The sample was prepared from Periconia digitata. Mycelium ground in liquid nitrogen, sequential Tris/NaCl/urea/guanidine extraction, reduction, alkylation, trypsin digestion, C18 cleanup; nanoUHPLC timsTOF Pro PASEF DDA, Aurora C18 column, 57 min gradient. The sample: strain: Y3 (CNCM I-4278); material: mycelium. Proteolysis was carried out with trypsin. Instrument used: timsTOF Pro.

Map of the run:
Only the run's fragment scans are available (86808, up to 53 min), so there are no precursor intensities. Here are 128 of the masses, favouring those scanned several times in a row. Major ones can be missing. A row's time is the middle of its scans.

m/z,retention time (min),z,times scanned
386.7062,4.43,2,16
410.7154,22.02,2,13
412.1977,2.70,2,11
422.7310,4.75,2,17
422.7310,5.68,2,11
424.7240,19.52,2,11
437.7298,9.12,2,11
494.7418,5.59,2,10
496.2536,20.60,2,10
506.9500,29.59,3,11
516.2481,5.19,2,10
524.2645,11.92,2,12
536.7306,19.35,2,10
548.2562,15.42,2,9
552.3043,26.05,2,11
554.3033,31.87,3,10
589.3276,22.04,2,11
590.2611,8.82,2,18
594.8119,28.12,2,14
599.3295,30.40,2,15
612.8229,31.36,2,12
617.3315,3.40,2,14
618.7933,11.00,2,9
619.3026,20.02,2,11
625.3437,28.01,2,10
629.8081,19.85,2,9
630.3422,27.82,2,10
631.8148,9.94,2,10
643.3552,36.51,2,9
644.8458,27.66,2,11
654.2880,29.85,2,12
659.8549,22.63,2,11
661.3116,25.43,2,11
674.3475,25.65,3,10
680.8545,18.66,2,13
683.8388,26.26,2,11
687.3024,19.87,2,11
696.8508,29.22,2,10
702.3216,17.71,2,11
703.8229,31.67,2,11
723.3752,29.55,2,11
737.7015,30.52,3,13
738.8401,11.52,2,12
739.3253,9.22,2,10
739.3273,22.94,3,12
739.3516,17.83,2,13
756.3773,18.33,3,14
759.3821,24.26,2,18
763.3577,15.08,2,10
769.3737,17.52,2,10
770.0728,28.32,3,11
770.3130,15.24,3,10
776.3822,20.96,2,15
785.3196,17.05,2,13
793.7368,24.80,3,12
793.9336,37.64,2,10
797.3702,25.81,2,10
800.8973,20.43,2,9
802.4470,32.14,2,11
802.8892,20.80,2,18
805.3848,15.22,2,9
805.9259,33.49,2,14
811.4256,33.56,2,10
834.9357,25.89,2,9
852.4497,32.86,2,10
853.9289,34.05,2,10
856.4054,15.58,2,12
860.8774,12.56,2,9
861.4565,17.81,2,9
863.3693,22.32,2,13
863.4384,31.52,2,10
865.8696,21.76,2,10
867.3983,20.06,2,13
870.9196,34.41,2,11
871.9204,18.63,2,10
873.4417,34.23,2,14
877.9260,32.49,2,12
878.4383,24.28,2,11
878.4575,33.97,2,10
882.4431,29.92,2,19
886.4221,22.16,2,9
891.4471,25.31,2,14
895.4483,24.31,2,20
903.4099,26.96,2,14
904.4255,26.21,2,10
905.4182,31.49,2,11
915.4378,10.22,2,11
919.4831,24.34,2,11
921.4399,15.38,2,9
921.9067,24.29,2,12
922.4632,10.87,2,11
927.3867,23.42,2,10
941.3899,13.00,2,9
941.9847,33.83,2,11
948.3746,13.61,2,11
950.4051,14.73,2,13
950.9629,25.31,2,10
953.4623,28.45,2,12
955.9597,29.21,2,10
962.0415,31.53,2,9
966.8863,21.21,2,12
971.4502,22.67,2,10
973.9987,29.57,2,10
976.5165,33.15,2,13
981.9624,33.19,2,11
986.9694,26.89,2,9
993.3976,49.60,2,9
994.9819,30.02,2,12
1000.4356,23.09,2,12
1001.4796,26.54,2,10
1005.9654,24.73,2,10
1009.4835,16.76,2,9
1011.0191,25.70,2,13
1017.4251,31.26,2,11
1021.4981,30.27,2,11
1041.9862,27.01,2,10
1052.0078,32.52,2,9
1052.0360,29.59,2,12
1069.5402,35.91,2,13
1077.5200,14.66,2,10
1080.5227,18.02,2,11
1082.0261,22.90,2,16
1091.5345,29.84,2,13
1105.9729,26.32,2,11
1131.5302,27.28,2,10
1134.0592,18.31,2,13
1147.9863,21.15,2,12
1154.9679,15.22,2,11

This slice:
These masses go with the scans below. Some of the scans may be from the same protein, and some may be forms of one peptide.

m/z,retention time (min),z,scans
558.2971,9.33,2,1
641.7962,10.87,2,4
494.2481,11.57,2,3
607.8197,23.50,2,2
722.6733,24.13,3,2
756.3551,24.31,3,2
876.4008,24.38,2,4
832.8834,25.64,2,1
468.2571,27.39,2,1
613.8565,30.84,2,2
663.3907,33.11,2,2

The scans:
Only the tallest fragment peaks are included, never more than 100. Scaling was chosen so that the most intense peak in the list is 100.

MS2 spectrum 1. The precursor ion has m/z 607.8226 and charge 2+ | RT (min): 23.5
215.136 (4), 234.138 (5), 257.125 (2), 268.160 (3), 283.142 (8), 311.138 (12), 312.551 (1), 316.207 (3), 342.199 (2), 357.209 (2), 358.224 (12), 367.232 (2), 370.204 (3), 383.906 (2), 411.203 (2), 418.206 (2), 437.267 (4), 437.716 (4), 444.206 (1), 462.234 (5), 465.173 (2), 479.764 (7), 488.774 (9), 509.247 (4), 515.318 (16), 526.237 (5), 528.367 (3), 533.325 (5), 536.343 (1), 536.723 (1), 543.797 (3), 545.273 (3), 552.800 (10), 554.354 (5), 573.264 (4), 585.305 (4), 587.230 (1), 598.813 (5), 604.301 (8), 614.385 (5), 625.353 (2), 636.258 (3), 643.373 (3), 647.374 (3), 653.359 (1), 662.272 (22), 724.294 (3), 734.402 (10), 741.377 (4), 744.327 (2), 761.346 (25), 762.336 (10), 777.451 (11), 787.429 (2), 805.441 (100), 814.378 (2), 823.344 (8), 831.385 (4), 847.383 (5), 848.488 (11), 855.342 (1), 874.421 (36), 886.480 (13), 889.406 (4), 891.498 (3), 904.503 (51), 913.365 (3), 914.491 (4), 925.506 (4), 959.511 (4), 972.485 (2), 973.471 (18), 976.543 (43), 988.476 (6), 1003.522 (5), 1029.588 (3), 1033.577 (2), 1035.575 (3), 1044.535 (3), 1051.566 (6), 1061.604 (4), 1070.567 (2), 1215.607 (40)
Sequence: YFVASNISVSK, probability 0.99
Source protein: Acetyltransferase component of pyruvate dehydrogenase complex (PDIGIT_LOCUS283, A0A9W4U2Q0)
Assigned peaks: 283.142 [a2], 311.138 [b2], 515.318 [y5-H2O], 533.325 [y5], 598.813 [precursor-H2O++], 647.374 [y6], 734.402 [y7], 787.429 [y8-H2O], 805.441 [y8], 904.503 [y9], 1033.577 [y10-H2O], 1051.566 [y10]

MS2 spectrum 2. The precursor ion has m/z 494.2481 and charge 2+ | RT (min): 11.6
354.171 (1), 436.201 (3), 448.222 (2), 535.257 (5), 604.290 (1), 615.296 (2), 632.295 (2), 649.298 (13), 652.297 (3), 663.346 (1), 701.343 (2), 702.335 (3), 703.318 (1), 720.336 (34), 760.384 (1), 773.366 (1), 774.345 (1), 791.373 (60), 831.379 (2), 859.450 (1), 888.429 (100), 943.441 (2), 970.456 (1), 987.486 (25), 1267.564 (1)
Sequence: VPAANSSWR, probability 0.99
Source protein: Acetyltransferase component of pyruvate dehydrogenase complex (PDIGIT_LOCUS283, A0A9W4U2Q0)
Assigned peaks: 354.171 [internal PAAN], 436.201 [y8-NH3++], 448.222 [y3], 535.257 [y4], 649.298 [y5], 720.336 [y6], 773.366 [y7-H2O], 774.345 [y7-NH3], 791.373 [y7], 888.429 [y8], 987.486 [precursor]

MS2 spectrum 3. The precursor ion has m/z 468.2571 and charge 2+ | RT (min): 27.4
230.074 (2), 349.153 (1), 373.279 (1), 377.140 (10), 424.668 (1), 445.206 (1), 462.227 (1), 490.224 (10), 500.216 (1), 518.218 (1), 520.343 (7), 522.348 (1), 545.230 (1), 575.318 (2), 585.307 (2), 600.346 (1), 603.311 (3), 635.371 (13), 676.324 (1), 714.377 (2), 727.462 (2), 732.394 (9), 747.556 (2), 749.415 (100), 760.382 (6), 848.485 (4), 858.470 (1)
Sequence: SVNDFLIK, probability 0.99
Source protein: Acetyltransferase component of pyruvate dehydrogenase complex (PDIGIT_LOCUS283, A0A9W4U2Q0)
Assigned peaks: 230.074 [internal ND], 373.279 [y3], 377.140 [internal NDF], 490.224 [internal NDFL], 520.343 [y4], 545.230 [b5-H2O], 635.371 [y5], 676.324 [b6], 732.394 [y6-NH3], 749.415 [y6], 848.485 [y7]

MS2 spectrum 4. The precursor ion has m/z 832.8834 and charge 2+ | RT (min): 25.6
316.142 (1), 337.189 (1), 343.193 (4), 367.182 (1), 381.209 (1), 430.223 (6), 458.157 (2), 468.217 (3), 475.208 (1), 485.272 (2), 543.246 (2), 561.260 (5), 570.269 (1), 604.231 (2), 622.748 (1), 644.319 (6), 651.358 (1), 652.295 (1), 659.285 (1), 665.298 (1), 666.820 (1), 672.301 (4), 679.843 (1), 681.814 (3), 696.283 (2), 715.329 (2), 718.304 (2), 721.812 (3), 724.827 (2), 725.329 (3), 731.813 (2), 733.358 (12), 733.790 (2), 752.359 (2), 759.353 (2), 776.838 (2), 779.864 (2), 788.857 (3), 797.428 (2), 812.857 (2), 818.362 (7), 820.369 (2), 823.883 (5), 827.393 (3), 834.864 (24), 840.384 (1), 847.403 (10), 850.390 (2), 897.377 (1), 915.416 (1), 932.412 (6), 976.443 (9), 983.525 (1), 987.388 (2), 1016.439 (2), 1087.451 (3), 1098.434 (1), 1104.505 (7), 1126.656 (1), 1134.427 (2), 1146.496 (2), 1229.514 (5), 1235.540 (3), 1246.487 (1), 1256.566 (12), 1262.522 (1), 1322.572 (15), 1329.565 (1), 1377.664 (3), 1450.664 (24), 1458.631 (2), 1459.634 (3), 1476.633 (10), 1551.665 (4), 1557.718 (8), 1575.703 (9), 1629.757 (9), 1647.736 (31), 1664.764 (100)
Sequence: LTQSMQENPHYFVA, probability 0.99
Source protein: Acetyltransferase component of pyruvate dehydrogenase complex (PDIGIT_LOCUS283, A0A9W4U2Q0)
Assigned peaks: 343.193 [b3], 430.223 [b4], 543.246 [b5-H2O], 561.260 [b5], 665.298 [b11++], 672.301 [b6-NH3], 733.358 [y6], 779.864 [b13-NH3++], 818.362 [b7], 823.883 [precursor-H2O++], 847.403 [y7], 932.412 [b8], 976.443 [y8], 1087.451 [y9-NH3], 1104.505 [y9], 1235.540 [y10], 1322.572 [y11], 1329.565 [b11], 1458.631 [b12-H2O], 1459.634 [b12-NH3], 1476.633 [b12], 1551.665 [y13], 1557.718 [b13-H2O], 1575.703 [b13], 1664.764 [precursor]

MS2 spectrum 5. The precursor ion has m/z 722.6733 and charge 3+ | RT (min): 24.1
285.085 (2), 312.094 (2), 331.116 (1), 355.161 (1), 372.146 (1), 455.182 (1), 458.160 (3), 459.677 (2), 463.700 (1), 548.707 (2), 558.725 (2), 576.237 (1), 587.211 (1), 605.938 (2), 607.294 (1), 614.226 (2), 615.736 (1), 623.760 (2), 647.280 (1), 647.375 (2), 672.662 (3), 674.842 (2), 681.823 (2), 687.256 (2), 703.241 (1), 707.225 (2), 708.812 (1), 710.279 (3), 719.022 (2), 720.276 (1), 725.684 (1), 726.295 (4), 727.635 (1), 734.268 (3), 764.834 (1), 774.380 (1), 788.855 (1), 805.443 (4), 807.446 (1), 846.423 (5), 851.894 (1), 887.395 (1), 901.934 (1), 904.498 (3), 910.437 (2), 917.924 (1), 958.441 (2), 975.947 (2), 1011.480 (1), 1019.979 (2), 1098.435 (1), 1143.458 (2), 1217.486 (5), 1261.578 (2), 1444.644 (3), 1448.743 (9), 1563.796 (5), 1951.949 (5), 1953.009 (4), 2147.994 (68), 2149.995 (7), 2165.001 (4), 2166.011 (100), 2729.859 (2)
Against scan 1, this peptide measures about 951.37 Da heavier. Recurring here: that scan's y6, y8 and y9.
Sequence: QSMQENPHYFVASNISVSK, probability 0.90
Source protein: Acetyltransferase component of pyruvate dehydrogenase complex (PDIGIT_LOCUS283, A0A9W4U2Q0)
Assigned peaks: 587.211 [b5-NH3], 647.375 [y6], 805.443 [y8], 846.423 [y15++], 901.934 [y16-NH3++], 904.498 [y9], 910.437 [y16++], 958.441 [b17-NH3++], 1098.435 [b9-NH3], 1448.743 [y13], 2166.011 [precursor]

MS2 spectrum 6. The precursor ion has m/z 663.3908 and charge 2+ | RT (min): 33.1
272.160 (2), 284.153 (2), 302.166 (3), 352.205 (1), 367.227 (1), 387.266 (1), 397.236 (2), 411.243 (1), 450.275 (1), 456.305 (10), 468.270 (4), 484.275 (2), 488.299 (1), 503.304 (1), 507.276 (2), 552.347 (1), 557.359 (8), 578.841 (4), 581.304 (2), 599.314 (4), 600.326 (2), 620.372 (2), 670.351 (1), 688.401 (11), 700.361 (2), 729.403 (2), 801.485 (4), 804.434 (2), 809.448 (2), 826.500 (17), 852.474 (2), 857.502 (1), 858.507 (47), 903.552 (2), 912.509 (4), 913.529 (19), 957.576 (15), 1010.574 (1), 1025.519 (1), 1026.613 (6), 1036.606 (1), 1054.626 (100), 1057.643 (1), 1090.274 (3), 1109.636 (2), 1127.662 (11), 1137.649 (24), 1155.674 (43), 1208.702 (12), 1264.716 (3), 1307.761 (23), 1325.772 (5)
Sequence: VATPVGLMTPIVK, probability 0.99
Source protein: Acetyltransferase component of pyruvate dehydrogenase complex (PDIGIT_LOCUS283, A0A9W4U2Q0)
Assigned peaks: 272.160 [b3], 557.359 [y5], 599.314 [internal PVGLMT], 620.372 [b7-H2O], 688.401 [y6], 801.485 [y7], 858.507 [y8], 957.576 [y9], 1054.626 [y10], 1155.674 [y11], 1208.702 [y12-H2O], 1325.772 [precursor]

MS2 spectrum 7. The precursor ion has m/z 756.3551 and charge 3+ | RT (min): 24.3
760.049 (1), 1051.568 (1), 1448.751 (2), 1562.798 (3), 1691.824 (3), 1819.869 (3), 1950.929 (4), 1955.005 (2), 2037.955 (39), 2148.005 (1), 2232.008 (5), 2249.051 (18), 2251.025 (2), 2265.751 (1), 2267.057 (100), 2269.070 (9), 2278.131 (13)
Sequence: TQSMQENPHYFVASNISVSK, probability 0.90
Source protein: Acetyltransferase component of pyruvate dehydrogenase complex (PDIGIT_LOCUS283, A0A9W4U2Q0)
Assigned peaks: 1051.568 [y10], 1448.751 [y13], 1562.798 [y14], 1691.824 [y15], 1819.869 [y16], 1950.929 [y17], 2037.955 [y18], 2148.005 [y19-H2O], 2267.057 [precursor]

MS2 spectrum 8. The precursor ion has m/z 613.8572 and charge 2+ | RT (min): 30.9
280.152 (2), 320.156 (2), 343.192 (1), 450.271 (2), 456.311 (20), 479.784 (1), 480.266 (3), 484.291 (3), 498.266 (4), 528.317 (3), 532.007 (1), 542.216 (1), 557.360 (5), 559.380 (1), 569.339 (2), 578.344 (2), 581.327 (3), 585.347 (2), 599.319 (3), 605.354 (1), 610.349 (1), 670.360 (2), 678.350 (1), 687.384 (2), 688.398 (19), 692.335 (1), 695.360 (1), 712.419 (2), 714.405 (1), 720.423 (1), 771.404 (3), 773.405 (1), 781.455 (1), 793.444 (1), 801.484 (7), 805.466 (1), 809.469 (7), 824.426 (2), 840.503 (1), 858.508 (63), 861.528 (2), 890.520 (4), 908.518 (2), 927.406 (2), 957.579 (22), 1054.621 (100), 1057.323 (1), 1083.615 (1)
Relative to scan 6, this peptide measures about 99.07 Da lighter. Recurring here: that scan's y5, y6, y7, y8, y9 and y10.
Sequence: ATPVGLMTPIVK, probability 0.99
Source protein: Acetyltransferase component of pyruvate dehydrogenase complex (PDIGIT_LOCUS283, A0A9W4U2Q0)
Assigned peaks: 456.311 [y4], 557.360 [y5], 569.339 [y11-H2O++], 578.344 [y11++], 599.319 [internal PVGLMT], 605.354 [precursor-NH3++], 670.360 [b7], 688.398 [y6], 771.404 [b8], 801.484 [y7], 840.503 [y8-H2O], 858.508 [y8], 957.579 [y9], 1054.621 [y10]

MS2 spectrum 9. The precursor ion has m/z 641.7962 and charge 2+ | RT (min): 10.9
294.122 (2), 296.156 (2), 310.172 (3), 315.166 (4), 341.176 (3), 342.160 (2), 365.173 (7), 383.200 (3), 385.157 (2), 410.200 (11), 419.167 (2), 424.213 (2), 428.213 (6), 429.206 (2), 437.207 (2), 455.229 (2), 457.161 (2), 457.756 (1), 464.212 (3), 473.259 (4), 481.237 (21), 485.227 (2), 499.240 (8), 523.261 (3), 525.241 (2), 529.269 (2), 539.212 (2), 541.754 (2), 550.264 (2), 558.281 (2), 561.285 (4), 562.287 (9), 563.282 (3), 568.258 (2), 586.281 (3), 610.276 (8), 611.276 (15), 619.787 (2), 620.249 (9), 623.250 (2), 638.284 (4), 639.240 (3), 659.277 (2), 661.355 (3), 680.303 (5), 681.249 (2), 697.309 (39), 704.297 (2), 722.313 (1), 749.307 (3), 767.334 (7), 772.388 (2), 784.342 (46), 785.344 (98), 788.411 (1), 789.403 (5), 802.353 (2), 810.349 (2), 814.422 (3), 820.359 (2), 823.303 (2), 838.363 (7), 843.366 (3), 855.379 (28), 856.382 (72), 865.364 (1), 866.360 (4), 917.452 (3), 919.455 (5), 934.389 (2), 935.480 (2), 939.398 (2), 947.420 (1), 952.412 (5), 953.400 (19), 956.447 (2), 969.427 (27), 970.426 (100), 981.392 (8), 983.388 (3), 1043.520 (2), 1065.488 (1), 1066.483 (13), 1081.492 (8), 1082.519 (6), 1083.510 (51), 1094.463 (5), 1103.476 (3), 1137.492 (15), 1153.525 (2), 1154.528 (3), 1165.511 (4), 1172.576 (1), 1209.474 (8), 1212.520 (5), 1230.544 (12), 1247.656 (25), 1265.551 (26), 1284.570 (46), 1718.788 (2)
Sequence: EALNASSEGNYK, probability 0.99
Source protein: Acetyltransferase component of pyruvate dehydrogenase complex (PDIGIT_LOCUS283, A0A9W4U2Q0)
Assigned peaks: 296.156 [b3-H2O], 310.172 [y2], 410.200 [b4-H2O], 424.213 [y3], 428.213 [b4], 464.212 [y4-NH3], 481.237 [y4], 499.240 [b5], 541.754 [y10++], 558.281 [a6], 568.258 [b6-H2O], 586.281 [b6], 610.276 [y5], 697.309 [y6], 784.342 [y7], 802.353 [b8], 838.363 [y8-NH3], 855.379 [y8], 952.412 [y9-NH3], 969.427 [y9], 1065.488 [y10-NH3], 1082.519 [y10], 1153.525 [y11], 1154.528 [y11 isotope]

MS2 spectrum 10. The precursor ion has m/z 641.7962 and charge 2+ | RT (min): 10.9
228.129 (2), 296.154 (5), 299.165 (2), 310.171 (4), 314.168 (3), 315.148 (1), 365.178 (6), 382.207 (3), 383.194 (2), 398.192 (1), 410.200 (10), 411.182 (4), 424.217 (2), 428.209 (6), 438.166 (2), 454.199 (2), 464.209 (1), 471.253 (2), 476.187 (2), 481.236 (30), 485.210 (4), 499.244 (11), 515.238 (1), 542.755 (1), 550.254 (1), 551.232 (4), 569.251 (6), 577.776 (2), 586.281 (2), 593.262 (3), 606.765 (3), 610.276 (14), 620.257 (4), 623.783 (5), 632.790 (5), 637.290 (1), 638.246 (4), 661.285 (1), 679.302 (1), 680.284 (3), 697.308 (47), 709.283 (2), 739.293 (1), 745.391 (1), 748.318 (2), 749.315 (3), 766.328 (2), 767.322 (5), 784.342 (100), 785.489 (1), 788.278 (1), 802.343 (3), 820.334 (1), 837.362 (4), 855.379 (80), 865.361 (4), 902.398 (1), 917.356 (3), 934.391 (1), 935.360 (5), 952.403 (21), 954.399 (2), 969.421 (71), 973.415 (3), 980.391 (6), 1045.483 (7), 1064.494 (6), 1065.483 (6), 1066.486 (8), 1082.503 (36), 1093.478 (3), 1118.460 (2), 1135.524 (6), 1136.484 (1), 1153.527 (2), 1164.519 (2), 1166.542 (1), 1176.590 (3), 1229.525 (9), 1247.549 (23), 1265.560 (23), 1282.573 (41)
Same precursor as scan 9 and at about the same time. Recurring here: scan 9's y4, y5, y6, y7, y8, y9, y10 and y11.
Sequence: EALNASSEGNYK, probability 0.99
Source protein: Acetyltransferase component of pyruvate dehydrogenase complex (PDIGIT_LOCUS283, A0A9W4U2Q0)
Assigned peaks: 296.154 [b3-H2O], 310.171 [y2], 314.168 [b3], 410.200 [b4-H2O], 411.182 [b4-NH3], 424.217 [y3], 428.209 [b4], 464.209 [y4-NH3], 471.253 [a5], 481.236 [y4], 485.210 [y9++], 499.244 [b5], 569.251 [b6-NH3], 586.281 [b6], 593.262 [y5-NH3], 610.276 [y5], 632.790 [precursor-H2O++], 679.302 [y6-H2O], 680.284 [y6-NH3], 697.308 [y6], 766.328 [y7-H2O], 767.322 [y7-NH3], 784.342 [y7], 802.343 [b8], 837.362 [y8-H2O], 855.379 [y8], 952.403 [y9-NH3], 969.421 [y9], 973.415 [b10], 1064.494 [y10-H2O], 1065.483 [y10-NH3], 1066.486 [y10-NH3 isotope], 1082.503 [y10], 1118.460 [b11-H2O], 1135.524 [y11-H2O], 1136.484 [b11], 1153.527 [y11], 1282.573 [precursor]

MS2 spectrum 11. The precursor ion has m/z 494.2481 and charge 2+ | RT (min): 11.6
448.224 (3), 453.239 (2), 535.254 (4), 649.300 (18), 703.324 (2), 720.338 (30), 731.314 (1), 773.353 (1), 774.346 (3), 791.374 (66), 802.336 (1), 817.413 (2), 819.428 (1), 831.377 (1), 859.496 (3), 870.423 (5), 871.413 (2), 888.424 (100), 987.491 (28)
The same precursor as scan 2 and at about the same time. The peaks in common include scan 2's y3, y4, y5, y6, y7 and y8.
Sequence: VPAANSSWR, probability 0.99
Source protein: Acetyltransferase component of pyruvate dehydrogenase complex (PDIGIT_LOCUS283, A0A9W4U2Q0)
Assigned peaks: 448.224 [y3], 453.239 [b5], 535.254 [y4], 649.300 [y5], 703.324 [y6-NH3], 720.338 [y6], 773.353 [y7-H2O], 774.346 [y7-NH3], 791.374 [y7], 870.423 [y8-H2O], 871.413 [y8-NH3], 888.424 [y8], 987.491 [precursor]

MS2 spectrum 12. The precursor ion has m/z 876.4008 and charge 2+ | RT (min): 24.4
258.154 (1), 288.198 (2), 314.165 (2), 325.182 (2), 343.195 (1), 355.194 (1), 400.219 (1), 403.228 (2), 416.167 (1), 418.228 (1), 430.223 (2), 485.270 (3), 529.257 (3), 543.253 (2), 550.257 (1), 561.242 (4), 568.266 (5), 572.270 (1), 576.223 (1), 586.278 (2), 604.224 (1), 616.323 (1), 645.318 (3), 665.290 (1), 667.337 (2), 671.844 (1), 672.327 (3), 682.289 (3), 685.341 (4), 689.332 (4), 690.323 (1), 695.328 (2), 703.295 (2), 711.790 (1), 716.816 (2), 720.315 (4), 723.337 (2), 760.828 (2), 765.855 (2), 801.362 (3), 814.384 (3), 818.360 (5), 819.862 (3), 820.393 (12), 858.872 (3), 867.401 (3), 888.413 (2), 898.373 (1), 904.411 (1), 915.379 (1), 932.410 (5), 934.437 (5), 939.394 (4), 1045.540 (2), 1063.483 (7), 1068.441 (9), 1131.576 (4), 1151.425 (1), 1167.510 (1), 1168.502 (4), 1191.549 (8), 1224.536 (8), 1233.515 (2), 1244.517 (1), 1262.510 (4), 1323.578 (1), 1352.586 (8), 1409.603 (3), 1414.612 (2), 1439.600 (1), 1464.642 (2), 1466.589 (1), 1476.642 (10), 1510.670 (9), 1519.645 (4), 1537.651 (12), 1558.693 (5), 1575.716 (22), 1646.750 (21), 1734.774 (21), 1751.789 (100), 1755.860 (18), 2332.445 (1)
Compared with scan 4, this peptide measures about 87.03 Da heavier. Recurring here: that scan's b3, b4, b7, b8, b11++, b12 and b13. Shifted by that mass: that scan's y6 to 820.393 (y7 here), y7 to 934.437 (y8 here), y8 to 1063.483 (y9 here), y9 to 1191.549 (y10 here), y11 to 1409.603 (y12 here).
Sequence: LTQSMQENPHYFVAS, probability 0.99
Source protein: Acetyltransferase component of pyruvate dehydrogenase complex (PDIGIT_LOCUS283, A0A9W4U2Q0)
Assigned peaks: 325.182 [b3-H2O], 343.195 [b3], 430.223 [b4], 543.253 [b5-H2O], 568.266 [y5-H2O], 586.278 [y5], 665.290 [b11++], 689.332 [b6], 723.337 [y6], 760.828 [y13-NH3++], 818.360 [b7], 819.862 [y14++], 820.393 [y7], 867.401 [precursor-H2O++], 904.411 [a8], 915.379 [b8-NH3], 932.410 [b8], 934.437 [y8], 1063.483 [y9], 1191.549 [y10], 1409.603 [y12], 1476.642 [b12], 1519.645 [y13-H2O], 1537.651 [y13], 1558.693 [b13-NH3], 1575.716 [b13], 1646.750 [b14], 1751.789 [precursor]

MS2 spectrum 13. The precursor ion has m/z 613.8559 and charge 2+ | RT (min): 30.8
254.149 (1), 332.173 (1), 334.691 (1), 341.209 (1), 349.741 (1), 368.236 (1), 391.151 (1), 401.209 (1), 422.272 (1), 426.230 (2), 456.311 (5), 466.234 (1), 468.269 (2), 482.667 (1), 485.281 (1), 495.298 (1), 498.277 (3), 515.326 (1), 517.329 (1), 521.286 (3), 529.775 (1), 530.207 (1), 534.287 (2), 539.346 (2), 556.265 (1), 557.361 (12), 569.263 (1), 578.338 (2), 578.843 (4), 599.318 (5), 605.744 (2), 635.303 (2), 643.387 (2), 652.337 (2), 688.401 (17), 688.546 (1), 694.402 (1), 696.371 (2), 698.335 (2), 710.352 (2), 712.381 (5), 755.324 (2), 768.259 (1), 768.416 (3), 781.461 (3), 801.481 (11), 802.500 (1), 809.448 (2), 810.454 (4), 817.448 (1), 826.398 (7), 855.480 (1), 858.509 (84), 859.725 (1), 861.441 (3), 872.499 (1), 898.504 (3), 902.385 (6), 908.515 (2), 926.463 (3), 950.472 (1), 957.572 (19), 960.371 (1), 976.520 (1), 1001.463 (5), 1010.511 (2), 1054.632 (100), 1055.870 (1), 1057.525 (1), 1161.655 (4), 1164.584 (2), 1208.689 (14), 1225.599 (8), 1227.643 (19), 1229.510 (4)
The same precursor as scan 8 and at about the same time. Recurring here: scan 8's y4, y5, y6, y7, y8, y9, y10 and y11++.
Sequence: ATPVGLMTPIVK, probability 0.99
Source protein: Acetyltransferase component of pyruvate dehydrogenase complex (PDIGIT_LOCUS283, A0A9W4U2Q0)
Assigned peaks: 254.149 [internal PVG], 426.230 [b5], 456.311 [y4], 539.346 [y5-H2O], 557.361 [y5], 578.338 [y11++], 599.318 [internal PVGLMT], 652.337 [b7-H2O], 688.401 [y6], 801.481 [y7], 858.509 [y8], 957.572 [y9], 1054.632 [y10]

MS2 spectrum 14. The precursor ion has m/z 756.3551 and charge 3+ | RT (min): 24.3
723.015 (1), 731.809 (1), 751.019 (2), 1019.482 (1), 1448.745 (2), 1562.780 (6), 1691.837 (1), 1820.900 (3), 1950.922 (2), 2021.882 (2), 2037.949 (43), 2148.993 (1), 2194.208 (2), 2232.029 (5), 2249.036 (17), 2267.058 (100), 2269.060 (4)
Same precursor as scan 7 and at about the same time. Shared peaks include scan 7's y13, y14, y15, y17 and y18.
Sequence: TQSMQENPHYFVASNISVSK, probability 0.90
Source protein: Acetyltransferase component of pyruvate dehydrogenase complex (PDIGIT_LOCUS283, A0A9W4U2Q0)
Assigned peaks: 731.809 [b12++], 1019.482 [y18++], 1448.745 [y13], 1562.780 [y14], 1691.837 [y15], 1950.922 [y17], 2037.949 [y18], 2148.993 [y19-NH3], 2267.058 [precursor]

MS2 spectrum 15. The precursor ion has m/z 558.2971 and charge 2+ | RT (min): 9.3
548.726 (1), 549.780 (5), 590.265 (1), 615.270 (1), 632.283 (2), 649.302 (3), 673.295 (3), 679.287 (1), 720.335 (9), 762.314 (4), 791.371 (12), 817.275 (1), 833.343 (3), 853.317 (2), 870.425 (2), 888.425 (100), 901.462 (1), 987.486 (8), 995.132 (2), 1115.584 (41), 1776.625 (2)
Compared with scan 2, this peptide measures about 128.10 Da heavier. Recurring here: scan 2's y5, y6, y7 and y8.
Sequence: KVPAANSSWR, probability 0.99
Source protein: Acetyltransferase component of pyruvate dehydrogenase complex (PDIGIT_LOCUS283, A0A9W4U2Q0)
Assigned peaks: 549.780 [precursor-NH3++], 649.302 [y5], 720.335 [y6], 791.371 [y7], 888.425 [y8], 987.486 [y9], 1115.584 [precursor]

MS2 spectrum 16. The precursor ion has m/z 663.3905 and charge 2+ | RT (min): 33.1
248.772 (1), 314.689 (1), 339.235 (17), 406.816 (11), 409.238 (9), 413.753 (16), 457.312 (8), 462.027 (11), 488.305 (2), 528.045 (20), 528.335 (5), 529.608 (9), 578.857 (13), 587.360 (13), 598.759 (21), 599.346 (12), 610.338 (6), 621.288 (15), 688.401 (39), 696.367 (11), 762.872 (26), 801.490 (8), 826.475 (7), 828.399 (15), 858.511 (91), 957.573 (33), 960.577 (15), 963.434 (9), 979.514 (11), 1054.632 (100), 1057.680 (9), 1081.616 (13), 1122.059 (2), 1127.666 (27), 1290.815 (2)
Same precursor as scan 6 and at about the same time. The peaks in common include that scan's y6, y7, y8, y9 and y10.
Sequence: VATPVGLMTPIVK, probability 0.90
Source protein: Acetyltransferase component of pyruvate dehydrogenase complex (PDIGIT_LOCUS283, A0A9W4U2Q0)
Assigned peaks: 688.401 [y6], 801.490 [y7], 858.511 [y8], 957.573 [y9], 1054.632 [y10]

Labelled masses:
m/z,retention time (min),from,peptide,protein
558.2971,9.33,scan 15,KVPAANSSWR,Acetyltransferase component of pyruvate dehydrogenase complex (A0A9W4U2Q0)
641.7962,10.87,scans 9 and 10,EALNASSEGNYK,Acetyltransferase component of pyruvate dehydrogenase complex (A0A9W4U2Q0)
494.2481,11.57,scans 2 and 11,VPAANSSWR,Acetyltransferase component of pyruvate dehydrogenase complex (A0A9W4U2Q0)
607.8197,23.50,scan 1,YFVASNISVSK,Acetyltransferase component of pyruvate dehydrogenase complex (A0A9W4U2Q0)
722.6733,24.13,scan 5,QSMQENPHYFVASNISVSK,Acetyltransferase component of pyruvate dehydrogenase complex (A0A9W4U2Q0)
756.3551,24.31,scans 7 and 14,TQSMQENPHYFVASNISVSK,Acetyltransferase component of pyruvate dehydrogenase complex (A0A9W4U2Q0)
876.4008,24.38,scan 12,LTQSMQENPHYFVAS,Acetyltransferase component of pyruvate dehydrogenase complex (A0A9W4U2Q0)
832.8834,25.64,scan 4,LTQSMQENPHYFVA,Acetyltransferase component of pyruvate dehydrogenase complex (A0A9W4U2Q0)
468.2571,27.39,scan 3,SVNDFLIK,Acetyltransferase component of pyruvate dehydrogenase complex (A0A9W4U2Q0)
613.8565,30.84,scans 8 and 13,ATPVGLMTPIVK,Acetyltransferase component of pyruvate dehydrogenase complex (A0A9W4U2Q0)
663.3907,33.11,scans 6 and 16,VATPVGLMTPIVK,Acetyltransferase component of pyruvate dehydrogenase complex (A0A9W4U2Q0)

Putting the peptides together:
- Scans 1, 2, 3, 4, 5, 6, 7, 8, 9, 10, 11, 12, 13, 14, 15 and 16: 11 peptides of Acetyltransferase component of pyruvate dehydrogenase complex (PDIGIT_LOCUS283, A0A9W4U2Q0). These scans cover residues 270-290, 296-307, 309-316, 324-333 and 353-365 of its 490 residues.